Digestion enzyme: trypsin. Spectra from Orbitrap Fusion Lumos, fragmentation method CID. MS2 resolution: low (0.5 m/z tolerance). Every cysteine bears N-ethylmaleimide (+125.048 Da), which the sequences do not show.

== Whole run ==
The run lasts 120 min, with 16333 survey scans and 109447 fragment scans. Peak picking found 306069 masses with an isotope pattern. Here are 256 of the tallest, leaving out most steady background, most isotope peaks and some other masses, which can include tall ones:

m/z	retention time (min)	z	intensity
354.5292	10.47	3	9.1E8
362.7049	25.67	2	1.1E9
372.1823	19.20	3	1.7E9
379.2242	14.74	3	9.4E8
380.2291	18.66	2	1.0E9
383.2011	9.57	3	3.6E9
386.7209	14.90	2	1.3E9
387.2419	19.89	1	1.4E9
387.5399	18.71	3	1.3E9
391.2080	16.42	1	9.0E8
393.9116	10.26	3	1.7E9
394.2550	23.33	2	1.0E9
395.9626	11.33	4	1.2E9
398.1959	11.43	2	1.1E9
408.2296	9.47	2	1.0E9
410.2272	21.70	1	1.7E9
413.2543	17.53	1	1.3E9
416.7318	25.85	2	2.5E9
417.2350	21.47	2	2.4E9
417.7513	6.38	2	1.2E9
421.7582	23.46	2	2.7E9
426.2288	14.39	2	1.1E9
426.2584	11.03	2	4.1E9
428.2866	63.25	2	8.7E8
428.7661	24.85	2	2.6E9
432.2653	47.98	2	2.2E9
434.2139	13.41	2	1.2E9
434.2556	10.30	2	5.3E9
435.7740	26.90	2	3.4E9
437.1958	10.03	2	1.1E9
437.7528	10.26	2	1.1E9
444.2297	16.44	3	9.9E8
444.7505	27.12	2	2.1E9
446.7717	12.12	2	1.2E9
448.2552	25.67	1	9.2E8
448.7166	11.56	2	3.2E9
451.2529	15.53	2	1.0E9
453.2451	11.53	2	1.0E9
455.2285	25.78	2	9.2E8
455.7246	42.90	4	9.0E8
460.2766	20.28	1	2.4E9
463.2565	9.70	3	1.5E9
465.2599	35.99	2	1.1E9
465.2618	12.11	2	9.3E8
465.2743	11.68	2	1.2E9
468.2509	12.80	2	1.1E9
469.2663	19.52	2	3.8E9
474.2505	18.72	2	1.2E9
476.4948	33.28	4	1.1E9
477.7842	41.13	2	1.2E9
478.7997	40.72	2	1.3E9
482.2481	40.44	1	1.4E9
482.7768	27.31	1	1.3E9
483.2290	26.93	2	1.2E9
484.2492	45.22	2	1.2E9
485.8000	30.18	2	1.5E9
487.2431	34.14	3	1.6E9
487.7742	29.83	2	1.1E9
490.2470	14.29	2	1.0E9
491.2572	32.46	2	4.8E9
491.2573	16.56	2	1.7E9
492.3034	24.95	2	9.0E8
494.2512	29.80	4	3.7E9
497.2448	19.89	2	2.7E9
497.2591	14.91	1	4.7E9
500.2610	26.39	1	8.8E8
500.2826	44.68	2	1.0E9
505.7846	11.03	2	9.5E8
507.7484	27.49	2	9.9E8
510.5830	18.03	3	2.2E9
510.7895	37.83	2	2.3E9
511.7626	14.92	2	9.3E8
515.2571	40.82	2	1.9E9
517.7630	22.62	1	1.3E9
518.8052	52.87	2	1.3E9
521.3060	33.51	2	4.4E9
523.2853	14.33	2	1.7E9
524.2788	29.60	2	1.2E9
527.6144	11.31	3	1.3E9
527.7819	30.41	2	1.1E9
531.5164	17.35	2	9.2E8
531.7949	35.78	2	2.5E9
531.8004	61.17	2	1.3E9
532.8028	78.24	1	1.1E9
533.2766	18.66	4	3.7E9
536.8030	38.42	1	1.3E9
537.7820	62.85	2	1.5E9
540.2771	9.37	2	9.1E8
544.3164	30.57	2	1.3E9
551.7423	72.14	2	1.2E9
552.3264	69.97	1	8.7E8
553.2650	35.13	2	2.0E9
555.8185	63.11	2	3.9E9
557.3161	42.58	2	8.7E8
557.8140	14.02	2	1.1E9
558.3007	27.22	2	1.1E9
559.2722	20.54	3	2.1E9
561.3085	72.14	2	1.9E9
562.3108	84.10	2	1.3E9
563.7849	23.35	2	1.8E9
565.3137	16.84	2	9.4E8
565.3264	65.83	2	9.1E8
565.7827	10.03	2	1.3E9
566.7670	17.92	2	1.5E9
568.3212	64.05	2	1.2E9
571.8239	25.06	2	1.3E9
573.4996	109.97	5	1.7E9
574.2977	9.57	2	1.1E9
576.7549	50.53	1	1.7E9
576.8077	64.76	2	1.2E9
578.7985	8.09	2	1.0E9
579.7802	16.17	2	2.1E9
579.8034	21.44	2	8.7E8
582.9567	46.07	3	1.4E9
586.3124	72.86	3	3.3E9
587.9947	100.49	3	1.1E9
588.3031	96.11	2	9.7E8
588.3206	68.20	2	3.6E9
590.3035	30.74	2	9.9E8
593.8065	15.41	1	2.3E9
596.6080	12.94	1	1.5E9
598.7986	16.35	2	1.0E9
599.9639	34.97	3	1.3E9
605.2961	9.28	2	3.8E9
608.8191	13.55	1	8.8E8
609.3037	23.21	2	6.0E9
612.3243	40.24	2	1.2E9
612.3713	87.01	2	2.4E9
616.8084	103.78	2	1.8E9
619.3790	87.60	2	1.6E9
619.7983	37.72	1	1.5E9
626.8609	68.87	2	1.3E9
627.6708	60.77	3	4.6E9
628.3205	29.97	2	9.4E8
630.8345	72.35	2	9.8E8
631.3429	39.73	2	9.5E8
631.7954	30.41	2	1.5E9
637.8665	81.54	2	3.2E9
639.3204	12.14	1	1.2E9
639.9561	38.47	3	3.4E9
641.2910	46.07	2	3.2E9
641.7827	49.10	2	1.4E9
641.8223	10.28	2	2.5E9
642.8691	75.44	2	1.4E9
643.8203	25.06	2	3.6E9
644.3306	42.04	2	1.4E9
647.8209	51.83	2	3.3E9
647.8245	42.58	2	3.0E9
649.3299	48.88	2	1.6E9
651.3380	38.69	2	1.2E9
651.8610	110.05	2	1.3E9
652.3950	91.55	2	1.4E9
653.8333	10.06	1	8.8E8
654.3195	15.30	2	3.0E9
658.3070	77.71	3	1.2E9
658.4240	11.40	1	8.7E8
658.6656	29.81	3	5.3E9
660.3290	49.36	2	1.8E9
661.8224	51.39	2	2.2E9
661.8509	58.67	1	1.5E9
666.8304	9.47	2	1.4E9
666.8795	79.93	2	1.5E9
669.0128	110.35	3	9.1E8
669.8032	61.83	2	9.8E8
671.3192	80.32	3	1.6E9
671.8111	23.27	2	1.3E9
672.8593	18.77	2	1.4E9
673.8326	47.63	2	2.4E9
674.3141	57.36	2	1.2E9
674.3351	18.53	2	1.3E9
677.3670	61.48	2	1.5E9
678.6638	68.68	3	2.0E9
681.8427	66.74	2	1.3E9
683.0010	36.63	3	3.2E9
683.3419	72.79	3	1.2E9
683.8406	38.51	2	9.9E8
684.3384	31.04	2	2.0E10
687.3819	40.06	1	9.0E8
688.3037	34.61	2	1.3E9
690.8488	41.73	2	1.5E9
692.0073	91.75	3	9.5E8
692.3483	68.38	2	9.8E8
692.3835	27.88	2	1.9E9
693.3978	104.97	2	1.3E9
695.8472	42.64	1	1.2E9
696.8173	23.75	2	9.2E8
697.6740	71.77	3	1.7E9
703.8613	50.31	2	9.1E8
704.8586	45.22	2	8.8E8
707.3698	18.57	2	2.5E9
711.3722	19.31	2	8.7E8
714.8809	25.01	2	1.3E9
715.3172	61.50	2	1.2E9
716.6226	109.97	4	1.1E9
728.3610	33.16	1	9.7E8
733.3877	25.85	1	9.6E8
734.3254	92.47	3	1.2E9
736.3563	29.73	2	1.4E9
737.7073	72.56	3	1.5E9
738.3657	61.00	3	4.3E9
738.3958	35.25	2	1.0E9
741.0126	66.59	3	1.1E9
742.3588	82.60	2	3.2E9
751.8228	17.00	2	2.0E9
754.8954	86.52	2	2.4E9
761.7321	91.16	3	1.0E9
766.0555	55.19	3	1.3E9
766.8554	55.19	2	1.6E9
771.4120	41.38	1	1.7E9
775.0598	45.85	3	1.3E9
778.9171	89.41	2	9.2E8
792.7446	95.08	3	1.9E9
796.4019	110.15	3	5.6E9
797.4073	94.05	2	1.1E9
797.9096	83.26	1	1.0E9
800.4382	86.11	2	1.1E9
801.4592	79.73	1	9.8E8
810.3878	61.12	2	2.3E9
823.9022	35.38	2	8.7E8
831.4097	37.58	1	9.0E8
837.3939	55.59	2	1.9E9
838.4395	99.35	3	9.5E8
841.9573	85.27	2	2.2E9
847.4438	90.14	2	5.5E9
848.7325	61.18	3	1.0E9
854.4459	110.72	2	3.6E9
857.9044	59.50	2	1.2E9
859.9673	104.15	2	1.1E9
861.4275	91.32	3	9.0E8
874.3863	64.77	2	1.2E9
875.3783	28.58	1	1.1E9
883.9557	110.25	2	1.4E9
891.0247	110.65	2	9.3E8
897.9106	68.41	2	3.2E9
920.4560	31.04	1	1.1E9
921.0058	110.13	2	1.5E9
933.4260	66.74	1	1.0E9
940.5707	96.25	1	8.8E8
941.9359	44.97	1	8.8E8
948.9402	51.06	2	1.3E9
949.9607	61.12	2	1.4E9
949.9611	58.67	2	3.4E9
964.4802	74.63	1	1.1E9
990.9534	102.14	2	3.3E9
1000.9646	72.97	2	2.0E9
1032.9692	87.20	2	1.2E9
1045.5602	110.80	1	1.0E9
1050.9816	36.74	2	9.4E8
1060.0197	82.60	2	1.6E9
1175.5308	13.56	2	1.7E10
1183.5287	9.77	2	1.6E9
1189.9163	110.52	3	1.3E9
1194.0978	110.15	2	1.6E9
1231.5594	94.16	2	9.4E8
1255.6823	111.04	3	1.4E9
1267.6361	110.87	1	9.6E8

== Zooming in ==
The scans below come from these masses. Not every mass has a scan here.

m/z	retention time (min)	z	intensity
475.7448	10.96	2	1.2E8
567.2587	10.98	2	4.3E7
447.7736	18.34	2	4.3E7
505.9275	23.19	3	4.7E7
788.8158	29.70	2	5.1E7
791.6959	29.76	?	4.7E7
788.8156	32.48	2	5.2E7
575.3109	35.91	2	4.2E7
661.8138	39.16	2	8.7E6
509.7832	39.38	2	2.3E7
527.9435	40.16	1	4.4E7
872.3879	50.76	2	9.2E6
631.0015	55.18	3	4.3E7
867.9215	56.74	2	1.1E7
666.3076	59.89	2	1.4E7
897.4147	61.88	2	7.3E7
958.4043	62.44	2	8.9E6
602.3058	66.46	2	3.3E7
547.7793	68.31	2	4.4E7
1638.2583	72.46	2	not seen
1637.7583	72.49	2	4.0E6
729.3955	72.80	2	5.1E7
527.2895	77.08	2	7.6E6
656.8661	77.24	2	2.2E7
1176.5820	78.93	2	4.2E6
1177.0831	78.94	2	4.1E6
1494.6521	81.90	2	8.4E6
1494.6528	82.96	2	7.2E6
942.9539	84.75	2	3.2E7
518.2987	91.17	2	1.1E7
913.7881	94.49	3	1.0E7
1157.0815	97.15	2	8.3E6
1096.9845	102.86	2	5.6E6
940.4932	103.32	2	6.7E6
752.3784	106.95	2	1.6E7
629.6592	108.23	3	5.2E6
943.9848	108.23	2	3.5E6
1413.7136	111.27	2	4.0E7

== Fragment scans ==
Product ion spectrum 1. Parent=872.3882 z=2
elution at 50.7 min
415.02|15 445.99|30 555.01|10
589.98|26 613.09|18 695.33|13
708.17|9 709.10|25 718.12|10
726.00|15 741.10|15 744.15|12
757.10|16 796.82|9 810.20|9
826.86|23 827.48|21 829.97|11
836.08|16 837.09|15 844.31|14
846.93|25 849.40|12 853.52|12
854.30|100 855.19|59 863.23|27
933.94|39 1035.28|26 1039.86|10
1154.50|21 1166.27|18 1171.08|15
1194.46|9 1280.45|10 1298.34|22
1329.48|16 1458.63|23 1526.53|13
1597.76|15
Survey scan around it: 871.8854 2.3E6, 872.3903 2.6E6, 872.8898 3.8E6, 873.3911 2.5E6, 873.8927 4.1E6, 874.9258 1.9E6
Sequence: WVEYMTSEQGSPMAK
Confidence: secure
Fragment annotation: b3 415.02, y4 445.99, y6 589.98, b5 709.10, y7 718.12, b6 810.20, precursor-H2O++ 863.23, y9 933.94, y10 1035.28, b9 1154.50, y11 1166.27, b11-H2O 1280.45, b11 1298.34, y12 1329.48, y13 1458.63, b13 1526.53

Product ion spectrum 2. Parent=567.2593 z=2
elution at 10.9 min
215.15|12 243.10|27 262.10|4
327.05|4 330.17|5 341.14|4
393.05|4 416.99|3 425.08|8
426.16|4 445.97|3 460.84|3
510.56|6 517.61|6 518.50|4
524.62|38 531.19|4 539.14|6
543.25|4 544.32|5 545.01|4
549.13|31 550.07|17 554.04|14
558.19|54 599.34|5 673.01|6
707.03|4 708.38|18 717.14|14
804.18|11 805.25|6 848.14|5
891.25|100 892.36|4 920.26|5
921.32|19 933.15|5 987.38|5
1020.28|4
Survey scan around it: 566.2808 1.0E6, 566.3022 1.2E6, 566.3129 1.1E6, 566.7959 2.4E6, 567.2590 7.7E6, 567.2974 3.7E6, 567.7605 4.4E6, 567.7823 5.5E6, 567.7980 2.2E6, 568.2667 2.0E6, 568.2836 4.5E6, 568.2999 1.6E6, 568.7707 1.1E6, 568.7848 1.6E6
Sequence: LESSYEYSR
Confidence: secure
Fragment annotation: a2 215.15, b2 243.10, y2 262.10, b3 330.17, b4 416.99, y3 425.08, y8++ 510.56, y4 554.04, precursor-H2O++ 558.19, y5 717.14, y6 804.18, y6 M+1 805.25, y7 891.25, y7 M+1 892.36, y8 1020.28

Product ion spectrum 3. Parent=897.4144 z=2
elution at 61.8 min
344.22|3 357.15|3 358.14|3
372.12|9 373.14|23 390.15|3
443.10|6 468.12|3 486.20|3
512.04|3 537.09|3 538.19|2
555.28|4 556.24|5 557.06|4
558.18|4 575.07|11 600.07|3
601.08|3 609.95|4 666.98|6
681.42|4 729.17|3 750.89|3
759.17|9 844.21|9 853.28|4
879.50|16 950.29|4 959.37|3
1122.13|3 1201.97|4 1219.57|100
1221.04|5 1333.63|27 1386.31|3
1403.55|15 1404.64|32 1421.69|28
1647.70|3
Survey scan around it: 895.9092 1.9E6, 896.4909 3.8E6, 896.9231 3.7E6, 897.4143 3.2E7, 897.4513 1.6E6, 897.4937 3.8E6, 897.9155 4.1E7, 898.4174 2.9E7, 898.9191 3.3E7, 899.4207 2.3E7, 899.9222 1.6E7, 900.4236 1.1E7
Sequence: EFIANPYDDENLPEK
Confidence: secure
Fragment annotation: b3-H2O 372.12, y3 373.14, b3 390.15, b4-H2O 443.10, y4-H2O 468.12, y4 486.20, b5 575.07, y5 600.07, y6 729.17, y13++ 759.17, y7 844.21, b8 950.29, y8 959.37, y10 1219.57, y11 1333.63, b12-H2O 1403.55, y12 1404.64, b12 1421.69

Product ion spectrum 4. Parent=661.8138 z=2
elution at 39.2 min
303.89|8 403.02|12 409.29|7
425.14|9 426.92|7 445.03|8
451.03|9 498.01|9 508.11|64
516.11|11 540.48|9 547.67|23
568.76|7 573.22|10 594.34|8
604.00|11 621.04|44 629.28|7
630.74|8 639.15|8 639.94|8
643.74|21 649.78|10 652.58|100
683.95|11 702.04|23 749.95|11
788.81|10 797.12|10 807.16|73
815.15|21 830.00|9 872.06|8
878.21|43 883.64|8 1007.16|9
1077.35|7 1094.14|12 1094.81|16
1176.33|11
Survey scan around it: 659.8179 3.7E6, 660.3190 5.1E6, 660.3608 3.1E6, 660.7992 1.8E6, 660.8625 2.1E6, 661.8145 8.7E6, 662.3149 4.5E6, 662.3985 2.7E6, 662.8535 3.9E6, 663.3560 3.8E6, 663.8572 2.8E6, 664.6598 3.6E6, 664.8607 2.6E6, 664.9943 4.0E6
Sequence: IDSEAGELGFER
Confidence: secure
Fragment annotation: y2 303.89, b4-H2O 426.92, b4 445.03, y3 451.03, b5-H2O 498.01, y4 508.11, b5 516.11, y10++ 547.67, b6 573.22, y5-NH3 604.00, y5 621.04, precursor-H2O++ 652.58, b7-H2O 683.95, b7 702.04, y6 749.95, b8-H2O 797.12, y7 807.16, b8 815.15, b9 872.06, y8 878.21, y9 1007.16, y10-NH3 1077.35, y10 1094.14

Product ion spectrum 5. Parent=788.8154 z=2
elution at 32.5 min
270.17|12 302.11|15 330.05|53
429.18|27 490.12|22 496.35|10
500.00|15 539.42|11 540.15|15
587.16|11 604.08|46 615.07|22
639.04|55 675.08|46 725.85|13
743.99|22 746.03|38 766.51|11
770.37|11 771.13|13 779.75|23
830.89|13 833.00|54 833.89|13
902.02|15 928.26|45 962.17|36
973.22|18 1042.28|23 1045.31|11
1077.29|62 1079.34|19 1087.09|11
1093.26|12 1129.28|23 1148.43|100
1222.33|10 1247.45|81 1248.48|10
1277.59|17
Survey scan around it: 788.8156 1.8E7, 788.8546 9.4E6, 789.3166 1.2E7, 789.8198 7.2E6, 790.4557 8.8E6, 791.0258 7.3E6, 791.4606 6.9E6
Sequence: TCVADESAANCDK
Confidence: secure
Fragment annotation: a2 302.11, b2 330.05, b3 429.18, y3 490.12, b4 500.00, y9++ 539.42, a5 or y4-NH3 587.16, y4 604.08, b5 615.07, y5 675.08, b6 743.99, y6 746.03, precursor-H2O++ 779.75, y7 833.00, y7 M+1 833.89, b8 902.02, y8 962.17, b9 973.22, y9 1077.29, b10 1087.09, y10 1148.43, y11 1247.45, y11 M+1 1248.48

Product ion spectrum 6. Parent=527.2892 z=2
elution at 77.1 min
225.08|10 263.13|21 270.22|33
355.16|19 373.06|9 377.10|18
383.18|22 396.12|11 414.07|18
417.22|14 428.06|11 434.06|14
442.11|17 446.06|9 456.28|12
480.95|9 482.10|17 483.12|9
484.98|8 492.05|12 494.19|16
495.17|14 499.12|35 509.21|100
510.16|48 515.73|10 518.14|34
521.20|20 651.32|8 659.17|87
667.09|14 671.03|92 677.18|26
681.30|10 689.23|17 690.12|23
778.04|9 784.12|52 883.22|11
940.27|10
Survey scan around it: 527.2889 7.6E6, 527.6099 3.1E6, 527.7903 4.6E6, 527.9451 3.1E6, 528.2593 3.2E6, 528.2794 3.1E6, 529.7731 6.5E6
Sequence: IGVIFFSDR
Confidence: secure
Fragment annotation: b3 270.22, y3 377.10, b4 383.18, y7++ 442.11, precursor-H2O++ 518.14, b6-H2O 659.17, y5 671.03, b6 677.18, y6 784.12, y7 883.22, y8 940.27

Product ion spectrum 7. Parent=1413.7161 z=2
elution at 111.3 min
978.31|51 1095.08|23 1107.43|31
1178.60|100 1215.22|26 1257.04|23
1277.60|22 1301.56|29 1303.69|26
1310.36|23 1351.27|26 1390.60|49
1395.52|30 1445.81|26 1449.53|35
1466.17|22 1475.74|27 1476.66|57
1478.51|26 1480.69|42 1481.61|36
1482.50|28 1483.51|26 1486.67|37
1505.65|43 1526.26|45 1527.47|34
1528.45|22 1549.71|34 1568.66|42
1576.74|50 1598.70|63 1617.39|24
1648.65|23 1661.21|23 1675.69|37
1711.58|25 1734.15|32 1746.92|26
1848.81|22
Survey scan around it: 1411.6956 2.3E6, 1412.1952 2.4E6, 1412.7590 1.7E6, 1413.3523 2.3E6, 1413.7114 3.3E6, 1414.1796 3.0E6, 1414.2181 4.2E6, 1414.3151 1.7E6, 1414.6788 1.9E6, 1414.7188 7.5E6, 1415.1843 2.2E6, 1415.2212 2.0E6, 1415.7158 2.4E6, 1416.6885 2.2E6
Sequence: SVGMVDEAYQAVADIVAEGGTVLFVGTK
Confidence: probable
Fragment annotation: y10 978.31, y11 1107.43, y12 1178.60, y13 1277.60, y14 1390.60, y15 1505.65, b15 1549.71, y16 1576.74, b16 1648.65, y17 1675.69, y18 1746.92, b18 1848.81

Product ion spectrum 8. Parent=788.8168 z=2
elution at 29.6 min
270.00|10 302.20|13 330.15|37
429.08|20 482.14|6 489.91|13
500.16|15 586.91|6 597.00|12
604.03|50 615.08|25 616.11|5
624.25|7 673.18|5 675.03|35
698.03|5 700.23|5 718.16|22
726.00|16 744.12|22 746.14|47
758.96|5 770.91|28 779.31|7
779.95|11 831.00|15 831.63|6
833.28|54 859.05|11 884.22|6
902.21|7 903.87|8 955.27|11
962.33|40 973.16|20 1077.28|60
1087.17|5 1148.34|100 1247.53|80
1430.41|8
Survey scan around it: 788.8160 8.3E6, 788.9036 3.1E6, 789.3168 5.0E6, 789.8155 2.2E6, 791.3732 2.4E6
Same precursor as scan 5, but 3 min earlier. The peaks in common include that scan's y4, y5, y6, y7, y8, y9, y10 and y11.
Sequence: TCVADESAANCDK
Confidence: secure
Fragment annotation: a2 302.20, b2 330.15, b3 429.08, b4-H2O 482.14, y3 489.91, b4 500.16, b5-H2O 597.00, y4 604.03, b5 615.08, b5 M+1 616.11, y11++ 624.25, y5 675.03, b6-H2O 726.00, b6 744.12, y6 746.14, precursor-H2O++ 779.95, b7 831.00, y7 833.28, b8-H2O 884.22, b8 902.21, b9-H2O 955.27, y8 962.33, b9 973.16, y9 1077.28, b10 1087.17, y10 1148.34, y11 1247.53, b12 1430.41

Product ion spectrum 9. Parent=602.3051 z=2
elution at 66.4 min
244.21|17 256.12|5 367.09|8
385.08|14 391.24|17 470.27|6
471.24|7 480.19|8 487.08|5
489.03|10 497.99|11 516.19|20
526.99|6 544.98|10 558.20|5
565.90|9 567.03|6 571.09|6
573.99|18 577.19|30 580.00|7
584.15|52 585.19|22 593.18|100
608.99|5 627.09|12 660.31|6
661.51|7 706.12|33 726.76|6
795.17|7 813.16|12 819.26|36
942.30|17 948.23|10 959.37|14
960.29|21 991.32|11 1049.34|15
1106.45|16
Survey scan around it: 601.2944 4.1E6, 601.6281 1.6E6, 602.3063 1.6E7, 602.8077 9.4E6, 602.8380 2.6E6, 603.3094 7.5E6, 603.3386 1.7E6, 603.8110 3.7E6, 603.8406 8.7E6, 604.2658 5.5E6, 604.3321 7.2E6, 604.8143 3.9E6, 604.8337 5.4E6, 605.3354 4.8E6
Sequence: PGTELEWFPK
Confidence: secure
Fragment annotation: y2 244.21, b3 256.12, b4-H2O 367.09, b4 385.08, y3 391.24, b5-H2O 480.19, b5 497.99, y8-H2O++ 516.19, y4 577.19, precursor-H2O++ 593.18, b6-H2O 608.99, b6 627.09, y5 706.12, b7-H2O 795.17, b7 813.16, y6 819.26, b8-H2O 942.30, y7 948.23, b8 960.29, y8 1049.34, y9 1106.45

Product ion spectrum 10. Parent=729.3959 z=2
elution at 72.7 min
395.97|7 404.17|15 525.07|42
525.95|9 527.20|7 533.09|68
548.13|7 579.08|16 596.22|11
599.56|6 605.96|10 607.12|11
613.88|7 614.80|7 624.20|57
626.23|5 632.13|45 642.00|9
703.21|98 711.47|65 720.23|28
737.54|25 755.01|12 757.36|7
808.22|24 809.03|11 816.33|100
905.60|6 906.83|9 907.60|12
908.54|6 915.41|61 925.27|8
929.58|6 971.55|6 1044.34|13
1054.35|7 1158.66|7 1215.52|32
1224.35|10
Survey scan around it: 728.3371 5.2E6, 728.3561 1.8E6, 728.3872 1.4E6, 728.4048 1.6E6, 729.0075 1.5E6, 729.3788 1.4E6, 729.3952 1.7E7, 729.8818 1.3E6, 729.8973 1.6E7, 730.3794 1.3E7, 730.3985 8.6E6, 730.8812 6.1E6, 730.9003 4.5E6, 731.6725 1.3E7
Sequence: EIGNEVLAVEGLSK
Confidence: secure
Fragment annotation: b4-H2O 395.97, y4 404.17, b5-H2O 525.07, y5 533.09, b6-H2O 624.20, y6 632.13, b6 642.00, y7 703.21, precursor-H2O++ 720.23, b8-H2O 808.22, b8-H2O M+1 809.03, y8 816.33, y9 915.41, b9 925.27, y10 1044.34, b10 1054.35, y12 1215.52, b12 1224.35

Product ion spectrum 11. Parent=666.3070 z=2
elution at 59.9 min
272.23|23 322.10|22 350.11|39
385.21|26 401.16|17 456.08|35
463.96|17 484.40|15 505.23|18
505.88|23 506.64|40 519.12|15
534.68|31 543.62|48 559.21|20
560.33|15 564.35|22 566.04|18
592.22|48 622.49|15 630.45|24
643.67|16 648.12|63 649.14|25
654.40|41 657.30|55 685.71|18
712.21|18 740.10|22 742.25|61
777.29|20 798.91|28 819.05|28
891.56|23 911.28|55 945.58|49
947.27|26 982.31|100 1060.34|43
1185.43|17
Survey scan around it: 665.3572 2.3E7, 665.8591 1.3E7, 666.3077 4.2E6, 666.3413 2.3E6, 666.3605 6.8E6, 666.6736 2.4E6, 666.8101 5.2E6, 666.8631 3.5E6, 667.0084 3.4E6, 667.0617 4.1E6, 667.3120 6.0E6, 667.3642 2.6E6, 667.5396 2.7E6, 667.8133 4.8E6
Sequence: YWYNIQADMK
Confidence: secure
Fragment annotation: a2 322.10, b2 350.11, y7-H2O++ 401.16, y4 463.96, y5 592.22, precursor-H2O++ 657.30, a5 712.21, b5 740.10, y7 819.05, y8 982.31, b9 1185.43

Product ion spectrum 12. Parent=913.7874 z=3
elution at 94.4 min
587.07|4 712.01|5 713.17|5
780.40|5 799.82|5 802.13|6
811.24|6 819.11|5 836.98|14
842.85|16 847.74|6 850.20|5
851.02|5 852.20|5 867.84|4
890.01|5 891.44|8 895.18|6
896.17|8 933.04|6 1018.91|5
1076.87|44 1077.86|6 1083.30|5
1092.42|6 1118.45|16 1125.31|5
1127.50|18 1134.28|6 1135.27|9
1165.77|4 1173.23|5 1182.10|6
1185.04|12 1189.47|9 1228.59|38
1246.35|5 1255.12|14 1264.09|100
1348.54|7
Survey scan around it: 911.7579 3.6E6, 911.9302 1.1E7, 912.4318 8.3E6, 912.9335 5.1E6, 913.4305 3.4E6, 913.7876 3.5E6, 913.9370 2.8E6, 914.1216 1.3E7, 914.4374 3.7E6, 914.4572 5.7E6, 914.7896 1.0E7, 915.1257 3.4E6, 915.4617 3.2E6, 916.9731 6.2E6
Sequence: LVASDTPENLEHLMAGQNSLEIETK
Confidence: secure
Fragment annotation: b6 587.07, b15++ 811.24, y23-H2O+++ 836.98, y19++ 1076.87, y10 1118.45, y20++ 1127.50, b22++ 1182.10, y21++ 1185.04, y11 1189.47, y22++ 1228.59, y23-H2O++ 1255.12, y23++ 1264.09

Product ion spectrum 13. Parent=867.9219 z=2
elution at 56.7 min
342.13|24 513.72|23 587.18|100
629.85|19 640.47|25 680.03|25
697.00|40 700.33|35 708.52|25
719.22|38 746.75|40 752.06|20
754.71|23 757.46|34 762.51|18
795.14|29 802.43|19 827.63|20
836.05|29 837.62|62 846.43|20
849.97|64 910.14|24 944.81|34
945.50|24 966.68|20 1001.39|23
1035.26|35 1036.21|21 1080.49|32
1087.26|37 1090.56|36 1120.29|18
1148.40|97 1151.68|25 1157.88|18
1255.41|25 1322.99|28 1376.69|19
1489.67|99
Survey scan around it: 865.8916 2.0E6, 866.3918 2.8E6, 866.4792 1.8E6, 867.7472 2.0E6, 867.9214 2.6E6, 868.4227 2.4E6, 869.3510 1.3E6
Sequence: LCIEANEHLPEDVK
Confidence: secure
Fragment annotation: b2 342.13, y5 587.18, y6 700.33, b13++ 795.14, y13-H2O++ 802.43, y7 837.62, y8 966.68, b8 1035.26, b8 M+1 1036.21, y9 1080.49, b9 1148.40, y10 1151.68, y12-NH3 1376.69, b12 1489.67

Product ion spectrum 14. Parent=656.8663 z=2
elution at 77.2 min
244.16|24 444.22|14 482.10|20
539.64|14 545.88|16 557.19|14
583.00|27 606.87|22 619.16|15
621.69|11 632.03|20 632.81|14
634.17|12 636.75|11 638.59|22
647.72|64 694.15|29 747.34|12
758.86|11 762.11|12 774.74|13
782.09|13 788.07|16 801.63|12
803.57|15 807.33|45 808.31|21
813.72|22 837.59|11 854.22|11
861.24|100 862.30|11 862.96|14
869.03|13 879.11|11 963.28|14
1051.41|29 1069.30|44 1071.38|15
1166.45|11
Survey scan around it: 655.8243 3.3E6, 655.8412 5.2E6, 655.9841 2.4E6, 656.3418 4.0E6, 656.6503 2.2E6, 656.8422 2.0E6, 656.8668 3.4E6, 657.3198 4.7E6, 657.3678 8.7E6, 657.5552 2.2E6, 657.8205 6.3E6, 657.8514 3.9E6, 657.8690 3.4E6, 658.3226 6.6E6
Sequence: FSDGVLHLSIPK
Confidence: secure
Fragment annotation: y2 244.16, y4 444.22, y9++ 482.10, y10++ 539.64, y5 557.19, b6 619.16, precursor-H2O++ 647.72, y6 694.15, y7 807.33, y7 M+1 808.31, y9 963.28, b10-H2O 1051.41, b10 1069.30, b11 1166.45

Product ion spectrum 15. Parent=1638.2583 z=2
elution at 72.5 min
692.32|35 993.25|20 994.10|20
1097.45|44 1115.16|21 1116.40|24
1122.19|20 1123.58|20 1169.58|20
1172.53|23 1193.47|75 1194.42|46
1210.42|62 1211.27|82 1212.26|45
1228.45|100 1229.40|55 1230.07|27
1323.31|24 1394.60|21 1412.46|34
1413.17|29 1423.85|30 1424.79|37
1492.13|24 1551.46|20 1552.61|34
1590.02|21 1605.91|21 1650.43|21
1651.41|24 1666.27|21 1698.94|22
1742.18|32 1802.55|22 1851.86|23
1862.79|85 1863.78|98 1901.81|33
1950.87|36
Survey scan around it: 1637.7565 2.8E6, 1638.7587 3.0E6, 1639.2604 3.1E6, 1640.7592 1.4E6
Sequence: AQETAGQAATGEIPSPDVQTEAETAESETEVK selected as M+1
Confidence: probable
Fragment annotation: y6 692.32, y9 993.25, b12-H2O 1097.45, b12 1115.16, y10 1122.19, y11 1193.47, y11 M+1 1194.42, b13-H2O 1210.42, b13 1228.45, b13 M+1 1229.40, b15-H2O 1394.60, b15 1412.46, y14 1551.46, y15 1650.43, y15 M+1 1651.41, b19 1851.86, y17 1862.79, y17 M+1 1863.78

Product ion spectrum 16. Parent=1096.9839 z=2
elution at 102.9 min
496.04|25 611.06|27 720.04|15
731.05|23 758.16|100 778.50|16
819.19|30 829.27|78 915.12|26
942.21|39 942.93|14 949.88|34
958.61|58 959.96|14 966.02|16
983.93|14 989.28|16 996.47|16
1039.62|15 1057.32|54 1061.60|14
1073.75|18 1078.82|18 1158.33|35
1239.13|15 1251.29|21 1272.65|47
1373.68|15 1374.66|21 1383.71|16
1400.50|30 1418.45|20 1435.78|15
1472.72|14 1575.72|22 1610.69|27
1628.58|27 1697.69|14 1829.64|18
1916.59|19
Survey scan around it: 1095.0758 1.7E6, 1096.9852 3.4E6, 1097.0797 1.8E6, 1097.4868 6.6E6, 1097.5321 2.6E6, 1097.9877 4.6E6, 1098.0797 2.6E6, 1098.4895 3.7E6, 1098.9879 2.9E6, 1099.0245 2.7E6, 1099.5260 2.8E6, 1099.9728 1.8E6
Sequence: YISSNCQNTDLAFDFMAK
Confidence: secure
Fragment annotation: y4 496.04, y5 611.06, y6 758.16, y7 829.27, y15++ 915.12, y8 942.21, y16-H2O++ 949.88, y16++ 958.61, y9 1057.32, y10 1158.33, b10 1251.29, y11 1272.65, y12 1400.50, b12-NH3 1418.45, y13 1628.58, y15 1829.64, y16 1916.59

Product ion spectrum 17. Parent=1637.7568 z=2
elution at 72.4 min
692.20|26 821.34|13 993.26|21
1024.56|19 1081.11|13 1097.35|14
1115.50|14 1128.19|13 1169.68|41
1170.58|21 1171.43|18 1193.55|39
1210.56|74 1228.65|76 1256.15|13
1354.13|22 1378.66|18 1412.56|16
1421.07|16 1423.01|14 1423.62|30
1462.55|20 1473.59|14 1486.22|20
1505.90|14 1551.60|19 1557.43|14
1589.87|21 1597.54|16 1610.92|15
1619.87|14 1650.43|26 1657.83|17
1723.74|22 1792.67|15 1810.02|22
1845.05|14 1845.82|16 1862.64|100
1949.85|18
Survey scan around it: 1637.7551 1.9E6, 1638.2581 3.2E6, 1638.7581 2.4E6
Sequence: AQETAGQAATGEIPSPDVQTEAETAESETEVK
Confidence: probable
Fragment annotation: y6 692.20, y7 821.34, y9 993.26, b12-H2O 1097.35, b12 1115.50, y11 1193.55, b13-H2O 1210.56, b13 1228.65, y27-H2O++ 1378.66, b15 1412.56, y28++ 1423.01, y13 1423.62, y29++ 1473.59, y14 1551.60, y15 1650.43, b18 1723.74, y17 1862.64, y18 1949.85

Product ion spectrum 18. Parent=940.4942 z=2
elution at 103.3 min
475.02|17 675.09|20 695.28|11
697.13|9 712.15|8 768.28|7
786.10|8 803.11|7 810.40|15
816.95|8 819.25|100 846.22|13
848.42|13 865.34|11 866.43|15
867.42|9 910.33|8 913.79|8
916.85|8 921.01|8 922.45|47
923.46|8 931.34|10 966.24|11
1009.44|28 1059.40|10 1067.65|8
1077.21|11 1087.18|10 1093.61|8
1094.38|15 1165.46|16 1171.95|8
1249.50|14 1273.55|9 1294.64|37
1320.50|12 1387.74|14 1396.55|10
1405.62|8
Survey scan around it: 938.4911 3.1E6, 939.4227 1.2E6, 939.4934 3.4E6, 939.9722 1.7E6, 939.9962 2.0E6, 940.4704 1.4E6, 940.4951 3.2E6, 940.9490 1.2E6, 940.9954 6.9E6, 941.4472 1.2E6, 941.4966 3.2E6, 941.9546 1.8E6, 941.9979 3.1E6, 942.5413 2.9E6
Sequence: ELPFVEAQYQSILQSK
Confidence: secure
Fragment annotation: y4 475.02, y6 675.09, b6-H2O or y12++ 697.13, b7-H2O 768.28, b7 786.10, y7 803.11, y14-H2O++ 810.40, y14++ 819.25, precursor-H2O++ 931.34, y8 966.24, b9-H2O 1059.40, b9 1077.21, y9 1094.38, y10 1165.46, y11 1294.64, b12 1405.62

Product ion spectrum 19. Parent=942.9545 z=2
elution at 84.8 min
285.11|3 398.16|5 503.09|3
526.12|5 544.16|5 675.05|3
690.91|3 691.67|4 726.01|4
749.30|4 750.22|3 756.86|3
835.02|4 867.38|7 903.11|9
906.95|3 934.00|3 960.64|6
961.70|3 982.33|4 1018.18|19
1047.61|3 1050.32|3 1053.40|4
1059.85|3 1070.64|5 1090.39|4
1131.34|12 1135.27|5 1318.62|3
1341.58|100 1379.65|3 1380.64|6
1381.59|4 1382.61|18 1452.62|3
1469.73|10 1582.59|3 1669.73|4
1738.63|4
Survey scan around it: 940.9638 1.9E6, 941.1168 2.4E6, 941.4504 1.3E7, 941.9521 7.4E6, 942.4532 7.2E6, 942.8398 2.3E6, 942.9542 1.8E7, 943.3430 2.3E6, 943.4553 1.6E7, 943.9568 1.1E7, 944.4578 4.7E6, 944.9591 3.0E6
Sequence: SQSLQPLLDCGDNEIK
Confidence: secure
Fragment annotation: b3-H2O 285.11, b4-H2O 398.16, y4 503.09, b5-H2O 526.12, b5 544.16, y6 675.05, b8 867.38, y7 903.11, precursor-H2O++ 934.00, b9 982.33, y8 1018.18, y9 1131.34, y11 1341.58, b12 1382.61, y12-NH3 1452.62, y12 1469.73, y13 1582.59, y14 1669.73, b15 1738.63

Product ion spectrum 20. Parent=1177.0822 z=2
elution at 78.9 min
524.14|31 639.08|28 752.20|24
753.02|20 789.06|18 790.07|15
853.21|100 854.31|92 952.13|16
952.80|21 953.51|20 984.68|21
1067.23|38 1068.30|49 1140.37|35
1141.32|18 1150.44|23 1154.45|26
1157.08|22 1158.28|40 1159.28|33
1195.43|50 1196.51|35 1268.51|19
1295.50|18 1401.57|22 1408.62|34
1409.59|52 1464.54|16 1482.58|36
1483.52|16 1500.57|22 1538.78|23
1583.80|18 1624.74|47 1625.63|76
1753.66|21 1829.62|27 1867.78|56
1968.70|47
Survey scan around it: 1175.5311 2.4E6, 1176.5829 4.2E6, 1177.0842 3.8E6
Sequence: LGTITNQSEN(+0.98)VQDVTLDYVDK
Confidence: favoured
Runners-up: LGTITN(+0.98)QSENVQDVTLDYVDK [outside chance]; LGTITNQ(+0.98)SENVQDVTLDYVDK [outside chance]; LGTITNQSENVQ(+0.98)DVTLDYVDK [outside chance]
Fragment annotation for the leading candidate: y4 524.14, y5 639.08, y6 752.20, y7 853.21, y8 952.13, y17++ 984.68, y9 1067.23, b11-H2O 1140.37, b11-H2O M+1 1141.32, b11 1158.28, b11 M+1 1159.28, y10 1195.43, y10 M+1 1196.51, b12-H2O 1268.51, b13 1401.57, y12 1409.59, b14-H2O 1482.58, b14 1500.57, y13 1538.78, b15-H2O 1583.80, y14 1625.63, y15 1753.66, b17 1829.62, y16 1867.78, y17 1968.70

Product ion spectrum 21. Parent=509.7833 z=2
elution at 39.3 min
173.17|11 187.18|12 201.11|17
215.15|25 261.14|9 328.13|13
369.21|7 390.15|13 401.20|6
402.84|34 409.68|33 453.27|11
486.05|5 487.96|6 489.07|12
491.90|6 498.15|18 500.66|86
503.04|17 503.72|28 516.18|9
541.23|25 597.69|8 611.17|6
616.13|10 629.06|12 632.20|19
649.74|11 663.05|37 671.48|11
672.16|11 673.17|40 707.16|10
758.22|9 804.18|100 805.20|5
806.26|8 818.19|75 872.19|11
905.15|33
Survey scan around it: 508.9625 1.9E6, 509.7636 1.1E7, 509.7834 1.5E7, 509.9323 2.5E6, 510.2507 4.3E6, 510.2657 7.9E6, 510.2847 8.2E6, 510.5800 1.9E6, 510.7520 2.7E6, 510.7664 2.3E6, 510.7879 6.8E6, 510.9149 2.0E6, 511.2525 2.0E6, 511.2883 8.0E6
Sequence: LTMGIIENK
Confidence: secure
Fragment annotation: b2 215.15, y2 261.14, b3-H2O or y6-H2O++ 328.13, y3 390.15, b4 or y7++ 402.84, y8++ 453.27, y4-NH3 486.05, a5 487.96, b5-H2O 498.15, precursor-H2O++ 500.66, y4 503.04, b5 516.18, b6-H2O 611.17, y5 616.13, b6 629.06, y6 673.17, b7 758.22, y7 804.18, y7 M+1 805.20, b8 872.19, y8 905.15

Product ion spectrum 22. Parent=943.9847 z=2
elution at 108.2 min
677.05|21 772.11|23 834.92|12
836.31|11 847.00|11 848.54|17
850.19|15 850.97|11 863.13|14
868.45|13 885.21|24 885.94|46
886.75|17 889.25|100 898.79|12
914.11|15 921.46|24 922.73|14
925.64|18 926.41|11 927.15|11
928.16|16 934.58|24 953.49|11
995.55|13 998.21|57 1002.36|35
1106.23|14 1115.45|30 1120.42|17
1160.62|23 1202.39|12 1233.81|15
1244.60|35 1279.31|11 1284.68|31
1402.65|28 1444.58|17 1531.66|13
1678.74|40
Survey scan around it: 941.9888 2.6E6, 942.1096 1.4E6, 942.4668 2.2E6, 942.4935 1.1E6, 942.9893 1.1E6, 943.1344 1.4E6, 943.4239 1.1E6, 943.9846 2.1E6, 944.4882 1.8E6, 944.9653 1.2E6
Sequence: HAFEGTELLPDEILFR
Confidence: secure
Fragment annotation: b7 772.11, b8 885.21, y7 889.25, b9 998.21, y8 1002.36, y9 1115.45, y10 1244.60, y12 1402.65, y13 1531.66, y14 1678.74

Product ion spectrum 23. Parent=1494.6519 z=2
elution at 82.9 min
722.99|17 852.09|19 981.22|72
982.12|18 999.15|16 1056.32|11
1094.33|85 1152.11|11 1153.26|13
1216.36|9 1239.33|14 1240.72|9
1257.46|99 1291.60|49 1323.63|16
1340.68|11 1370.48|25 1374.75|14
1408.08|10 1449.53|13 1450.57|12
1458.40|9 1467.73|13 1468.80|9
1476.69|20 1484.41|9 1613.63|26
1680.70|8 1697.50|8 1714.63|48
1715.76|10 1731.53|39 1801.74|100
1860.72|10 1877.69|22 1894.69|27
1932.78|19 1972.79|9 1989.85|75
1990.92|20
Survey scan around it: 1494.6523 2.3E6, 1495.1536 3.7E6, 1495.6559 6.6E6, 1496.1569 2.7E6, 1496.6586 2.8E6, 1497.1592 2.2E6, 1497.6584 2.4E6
Sequence: SAIANAENNNGMSTENLYIEECYANK
Confidence: secure
Fragment annotation: y5 722.99, y6 852.09, y7 981.22, y7 M+1 982.12, b10 999.15, b11 1056.32, y8 1094.33, y9-H2O 1239.33, y9 1257.46, y22++ 1323.63, y10 1370.48, y11 1484.41, y12 1613.63, y13 1714.63, y13 M+1 1715.76, b17 1731.53, y14 1801.74, b18-NH3 1877.69, b18 1894.69, y15 1932.78, y16-NH3 1972.79, y16 1989.85, y16 M+1 1990.92

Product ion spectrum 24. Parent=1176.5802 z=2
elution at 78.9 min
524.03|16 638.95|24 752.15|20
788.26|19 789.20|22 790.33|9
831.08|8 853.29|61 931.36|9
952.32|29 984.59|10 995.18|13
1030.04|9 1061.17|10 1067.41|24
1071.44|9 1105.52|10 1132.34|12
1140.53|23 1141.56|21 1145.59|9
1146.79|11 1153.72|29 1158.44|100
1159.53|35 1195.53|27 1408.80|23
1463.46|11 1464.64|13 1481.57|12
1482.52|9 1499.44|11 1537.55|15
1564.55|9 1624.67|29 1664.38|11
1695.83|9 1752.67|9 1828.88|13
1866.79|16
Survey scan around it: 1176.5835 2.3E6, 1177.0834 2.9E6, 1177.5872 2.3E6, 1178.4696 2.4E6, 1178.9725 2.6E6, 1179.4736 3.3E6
Sequence: LGTITNQSENVQDVTLDYVDK
Confidence: secure
Fragment annotation: y4 524.03, y5 or y11-H2O++ 638.95, y6 752.15, y7 853.29, y8 952.32, y17++ 984.59, y9 1067.41, b11-NH3 1140.53, b11-NH3 M+1 1141.56, y10 1195.53, y12 1408.80, b14-H2O 1481.57, b14-H2O M+1 1482.52, b14 1499.44, y13 1537.55, y14 1624.67, b16-H2O 1695.83, y15 1752.67, b17 1828.88, y16 1866.79

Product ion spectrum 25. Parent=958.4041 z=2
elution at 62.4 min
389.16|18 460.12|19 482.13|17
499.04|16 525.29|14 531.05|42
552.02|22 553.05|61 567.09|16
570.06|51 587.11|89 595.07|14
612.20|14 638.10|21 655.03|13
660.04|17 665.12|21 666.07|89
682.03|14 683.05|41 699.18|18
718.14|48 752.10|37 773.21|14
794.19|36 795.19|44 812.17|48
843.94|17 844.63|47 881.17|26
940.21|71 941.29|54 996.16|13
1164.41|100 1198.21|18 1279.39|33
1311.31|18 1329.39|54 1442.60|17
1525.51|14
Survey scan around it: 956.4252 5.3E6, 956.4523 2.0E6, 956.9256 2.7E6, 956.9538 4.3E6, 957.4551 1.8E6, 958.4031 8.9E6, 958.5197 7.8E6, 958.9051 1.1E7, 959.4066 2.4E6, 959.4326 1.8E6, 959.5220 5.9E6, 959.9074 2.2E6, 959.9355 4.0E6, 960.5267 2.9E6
Sequence: ASEGEYDPADYMPVSER
Confidence: secure
Fragment annotation: y8++ 499.04, y9-H2O++ 525.29, y5 587.11, y6 718.14, b7 752.10, y7 881.17, y8 996.16, y10 1164.41, b11 1198.21, y11 1279.39, b12-H2O 1311.31, b12 1329.39, y12 1442.60, b14 1525.51

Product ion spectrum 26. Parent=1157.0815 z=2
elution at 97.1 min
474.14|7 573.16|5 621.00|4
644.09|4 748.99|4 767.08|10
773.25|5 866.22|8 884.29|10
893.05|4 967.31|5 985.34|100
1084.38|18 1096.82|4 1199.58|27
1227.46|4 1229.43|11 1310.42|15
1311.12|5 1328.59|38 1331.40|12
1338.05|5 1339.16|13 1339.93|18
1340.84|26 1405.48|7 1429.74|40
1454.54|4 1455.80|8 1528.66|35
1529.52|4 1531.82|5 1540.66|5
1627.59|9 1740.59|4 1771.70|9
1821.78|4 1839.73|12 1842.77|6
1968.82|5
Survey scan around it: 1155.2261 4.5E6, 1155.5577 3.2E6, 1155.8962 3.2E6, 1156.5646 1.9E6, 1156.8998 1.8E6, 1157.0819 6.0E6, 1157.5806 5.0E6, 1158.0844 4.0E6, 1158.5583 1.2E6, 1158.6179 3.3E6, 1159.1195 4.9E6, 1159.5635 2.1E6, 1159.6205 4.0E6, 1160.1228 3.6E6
Sequence: NALTAAGSVVTEDVPDEAVEIGR
Confidence: secure
Fragment annotation: y4 474.14, y5 573.16, y6 644.09, y7 773.25, b10-H2O 866.22, b10 884.29, y9 985.34, y10 1084.38, y11 1199.58, b13 1229.43, y12-H2O or b14-H2O 1310.42, y12 1328.59, y13 1429.74, y14 1528.66, y14 M+1 1529.52, b16 1540.66, y15 1627.59, b18 1740.59, y17 1771.70, b19-H2O 1821.78, b19 1839.73, y18 1842.77, b20 1968.82

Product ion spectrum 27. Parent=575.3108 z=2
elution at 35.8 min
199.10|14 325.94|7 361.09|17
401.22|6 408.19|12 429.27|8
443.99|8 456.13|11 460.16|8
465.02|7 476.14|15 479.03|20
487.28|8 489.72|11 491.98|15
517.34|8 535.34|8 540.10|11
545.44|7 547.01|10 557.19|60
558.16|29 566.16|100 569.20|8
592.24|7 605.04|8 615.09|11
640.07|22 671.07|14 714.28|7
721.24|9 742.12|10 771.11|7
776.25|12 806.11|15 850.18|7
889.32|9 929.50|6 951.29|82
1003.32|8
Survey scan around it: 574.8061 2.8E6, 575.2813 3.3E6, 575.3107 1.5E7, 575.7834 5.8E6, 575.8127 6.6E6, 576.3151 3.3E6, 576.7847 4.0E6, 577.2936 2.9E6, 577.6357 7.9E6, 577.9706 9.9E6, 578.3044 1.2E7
Sequence: VVTEEIAFNK
Confidence: secure
Fragment annotation: b2 199.10, y6++ 361.09, a4 401.22, y3 408.19, b4 429.27, y8++ 476.14, y4 479.03, b5-H2O 540.10, precursor-H2O++ 566.16, y5 592.24, b6 671.07, a7 714.28, y6 721.24, b7 742.12, y7 850.18, b8 889.32, y8 951.29, b9 1003.32

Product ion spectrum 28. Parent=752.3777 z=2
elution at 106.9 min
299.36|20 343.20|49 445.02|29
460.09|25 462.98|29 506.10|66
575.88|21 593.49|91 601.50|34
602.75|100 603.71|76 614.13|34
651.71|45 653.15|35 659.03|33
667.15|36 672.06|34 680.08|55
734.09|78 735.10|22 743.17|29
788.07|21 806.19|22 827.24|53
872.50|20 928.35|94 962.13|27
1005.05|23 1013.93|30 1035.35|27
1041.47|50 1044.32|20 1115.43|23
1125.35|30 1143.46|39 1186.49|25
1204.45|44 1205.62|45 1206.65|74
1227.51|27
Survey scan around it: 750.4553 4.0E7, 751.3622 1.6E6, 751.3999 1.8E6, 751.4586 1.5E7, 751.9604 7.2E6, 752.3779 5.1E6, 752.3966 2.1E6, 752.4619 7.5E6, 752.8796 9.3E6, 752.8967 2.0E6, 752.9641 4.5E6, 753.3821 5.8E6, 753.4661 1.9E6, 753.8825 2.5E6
Sequence: EFWLTFSSYPVK
Confidence: secure
Fragment annotation: y3 343.20, b3-H2O 445.02, b3 462.98, y4 506.10, y10++ 614.13, y6 680.08, precursor-H2O++ 743.17, b6-H2O 806.19, y7 827.24, y8 928.35, y9 1041.47, b9-H2O 1143.46, y10 1227.51

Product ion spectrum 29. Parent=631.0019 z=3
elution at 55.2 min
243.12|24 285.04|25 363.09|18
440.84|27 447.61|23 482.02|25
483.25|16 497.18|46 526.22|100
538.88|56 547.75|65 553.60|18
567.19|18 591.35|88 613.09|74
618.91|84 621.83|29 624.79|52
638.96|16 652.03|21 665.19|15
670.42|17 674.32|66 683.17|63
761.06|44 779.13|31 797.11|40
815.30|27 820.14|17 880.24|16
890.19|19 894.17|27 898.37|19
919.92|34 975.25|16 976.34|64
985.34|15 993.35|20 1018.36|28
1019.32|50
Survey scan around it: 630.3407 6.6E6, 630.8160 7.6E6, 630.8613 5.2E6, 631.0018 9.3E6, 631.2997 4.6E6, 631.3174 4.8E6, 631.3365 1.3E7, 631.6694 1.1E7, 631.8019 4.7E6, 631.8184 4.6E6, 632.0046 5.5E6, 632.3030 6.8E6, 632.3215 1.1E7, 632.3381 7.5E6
Sequence: TLHAGDSVLVTGTIYTSR
Confidence: probable
Fragment annotation: y3 363.09, b9++ 447.61, b10++ 497.18, y4 526.22, b11++ 547.75, b12-H2O++ or a6 567.19, precursor-H2O+++ 624.79, y5 638.96, b14-H2O++ 674.32, b14++ 683.17, y7 797.11, b16++ 815.30, y8-H2O 880.24, b9 894.17, y8 898.37, b10-H2O 975.25, b10 993.35

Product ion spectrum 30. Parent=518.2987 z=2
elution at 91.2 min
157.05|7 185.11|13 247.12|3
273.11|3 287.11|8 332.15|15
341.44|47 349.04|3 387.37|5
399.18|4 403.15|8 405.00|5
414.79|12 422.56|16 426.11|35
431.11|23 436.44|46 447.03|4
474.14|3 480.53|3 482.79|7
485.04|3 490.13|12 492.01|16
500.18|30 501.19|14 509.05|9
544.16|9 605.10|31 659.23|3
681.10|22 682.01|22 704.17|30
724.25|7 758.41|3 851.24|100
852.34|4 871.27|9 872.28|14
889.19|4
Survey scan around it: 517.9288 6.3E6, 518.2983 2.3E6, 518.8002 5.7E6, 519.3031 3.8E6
Sequence: ALFVIDVMK
Confidence: secure
Fragment annotation: a2 157.05, b2 185.11, b3 332.15, y7++ 426.11, b4 431.11, y4-H2O 474.14, y8++ 482.79, y4 492.01, precursor-H2O++ 509.05, b5 544.16, y5 605.10, b6 659.23, y6 704.17, b7 758.41, y7 851.24, y7 M+1 852.34, b8-H2O 871.27, b8 889.19

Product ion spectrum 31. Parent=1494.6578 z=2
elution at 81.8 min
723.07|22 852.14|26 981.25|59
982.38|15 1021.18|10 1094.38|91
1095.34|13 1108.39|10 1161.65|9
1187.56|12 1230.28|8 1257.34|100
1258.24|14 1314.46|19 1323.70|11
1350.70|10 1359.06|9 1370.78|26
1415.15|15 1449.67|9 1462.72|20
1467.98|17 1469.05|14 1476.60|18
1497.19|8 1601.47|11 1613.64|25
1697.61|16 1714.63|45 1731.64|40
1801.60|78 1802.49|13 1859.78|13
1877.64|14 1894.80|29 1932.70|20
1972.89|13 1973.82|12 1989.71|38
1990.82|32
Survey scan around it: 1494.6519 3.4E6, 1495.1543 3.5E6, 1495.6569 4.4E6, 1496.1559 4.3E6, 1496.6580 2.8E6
Same precursor as scan 23. Shared peaks include scan 23's y8, y9, y12, y13, y14, y15, y16 and y22++.
Sequence: SAIANAENNNGMSTENLYIEECYANK
Confidence: secure
Fragment annotation: y5 723.07, y6 852.14, y7 981.25, y8 1094.38, y8 M+1 1095.34, b12 1187.56, y9 1257.34, y9 M+1 1258.24, y22-H2O++ 1314.46, y22++ 1323.70, y23++ 1359.06, b16-NH3 1601.47, y12 1613.64, y13-NH3 1697.61, y13 1714.63, b17 1731.64, y14 1801.60, y14 M+1 1802.49, b18-NH3 1877.64, b18 1894.80, y15 1932.70, y16 1989.71, y16 M+1 1990.82

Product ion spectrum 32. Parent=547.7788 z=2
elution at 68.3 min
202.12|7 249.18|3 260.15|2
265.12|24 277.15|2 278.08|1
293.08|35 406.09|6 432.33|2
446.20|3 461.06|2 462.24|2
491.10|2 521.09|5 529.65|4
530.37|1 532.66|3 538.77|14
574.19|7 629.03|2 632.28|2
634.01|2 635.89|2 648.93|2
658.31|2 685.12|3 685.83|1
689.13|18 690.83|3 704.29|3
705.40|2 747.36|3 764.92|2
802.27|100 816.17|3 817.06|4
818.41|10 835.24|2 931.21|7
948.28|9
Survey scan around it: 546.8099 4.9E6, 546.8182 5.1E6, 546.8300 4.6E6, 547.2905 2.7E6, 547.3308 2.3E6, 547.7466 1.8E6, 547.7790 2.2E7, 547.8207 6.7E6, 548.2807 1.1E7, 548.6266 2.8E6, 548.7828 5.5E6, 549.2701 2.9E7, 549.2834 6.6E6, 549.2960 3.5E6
Sequence: YELDQWLK
Confidence: secure
Fragment annotation: a2 265.12, b2 293.08, b3 406.09, y3 446.20, b4 521.09, precursor-H2O++ 538.77, y4 574.19, y5 689.13, y6 802.27, b6 835.24, b7 948.28

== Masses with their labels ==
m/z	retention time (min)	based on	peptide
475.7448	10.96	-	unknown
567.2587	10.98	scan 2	LESSYEYSR
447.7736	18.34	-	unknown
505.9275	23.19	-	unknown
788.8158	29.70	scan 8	TCVADESAANCDK
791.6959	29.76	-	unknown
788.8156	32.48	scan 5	TCVADESAANCDK
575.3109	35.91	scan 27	VVTEEIAFNK
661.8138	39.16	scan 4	IDSEAGELGFER
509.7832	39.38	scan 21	LTMGIIENK
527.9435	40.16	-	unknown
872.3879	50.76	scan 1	WVEYMTSEQGSPMAK
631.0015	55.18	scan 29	TLHAGDSVLVTGTIYTSR
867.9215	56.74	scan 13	LCIEANEHLPEDVK
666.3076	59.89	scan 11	YWYNIQADMK
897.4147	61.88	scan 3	EFIANPYDDENLPEK
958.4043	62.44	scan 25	ASEGEYDPADYMPVSER
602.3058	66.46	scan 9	PGTELEWFPK
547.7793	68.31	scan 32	YELDQWLK
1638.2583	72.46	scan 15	AQETAGQAATGEIPSPDVQTEAETAESETEVK selected as M+1
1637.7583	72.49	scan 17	AQETAGQAATGEIPSPDVQTEAETAESETEVK
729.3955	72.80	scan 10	EIGNEVLAVEGLSK
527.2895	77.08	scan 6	IGVIFFSDR
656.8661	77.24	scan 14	FSDGVLHLSIPK
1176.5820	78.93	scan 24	LGTITNQSENVQDVTLDYVDK
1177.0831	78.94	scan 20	LGTITNQSEN(+0.98)VQDVTLDYVDK (uncertain)
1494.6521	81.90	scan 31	SAIANAENNNGMSTENLYIEECYANK
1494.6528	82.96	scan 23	SAIANAENNNGMSTENLYIEECYANK
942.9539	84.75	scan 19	SQSLQPLLDCGDNEIK
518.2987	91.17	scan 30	ALFVIDVMK
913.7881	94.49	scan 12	LVASDTPENLEHLMAGQNSLEIETK
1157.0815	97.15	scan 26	NALTAAGSVVTEDVPDEAVEIGR
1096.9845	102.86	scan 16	YISSNCQNTDLAFDFMAK
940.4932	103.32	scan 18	ELPFVEAQYQSILQSK
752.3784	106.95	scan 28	EFWLTFSSYPVK
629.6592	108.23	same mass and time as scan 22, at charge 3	HAFEGTELLPDEILFR
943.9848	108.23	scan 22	HAFEGTELLPDEILFR
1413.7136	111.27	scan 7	SVGMVDEAYQAVADIVAEGGTVLFVGTK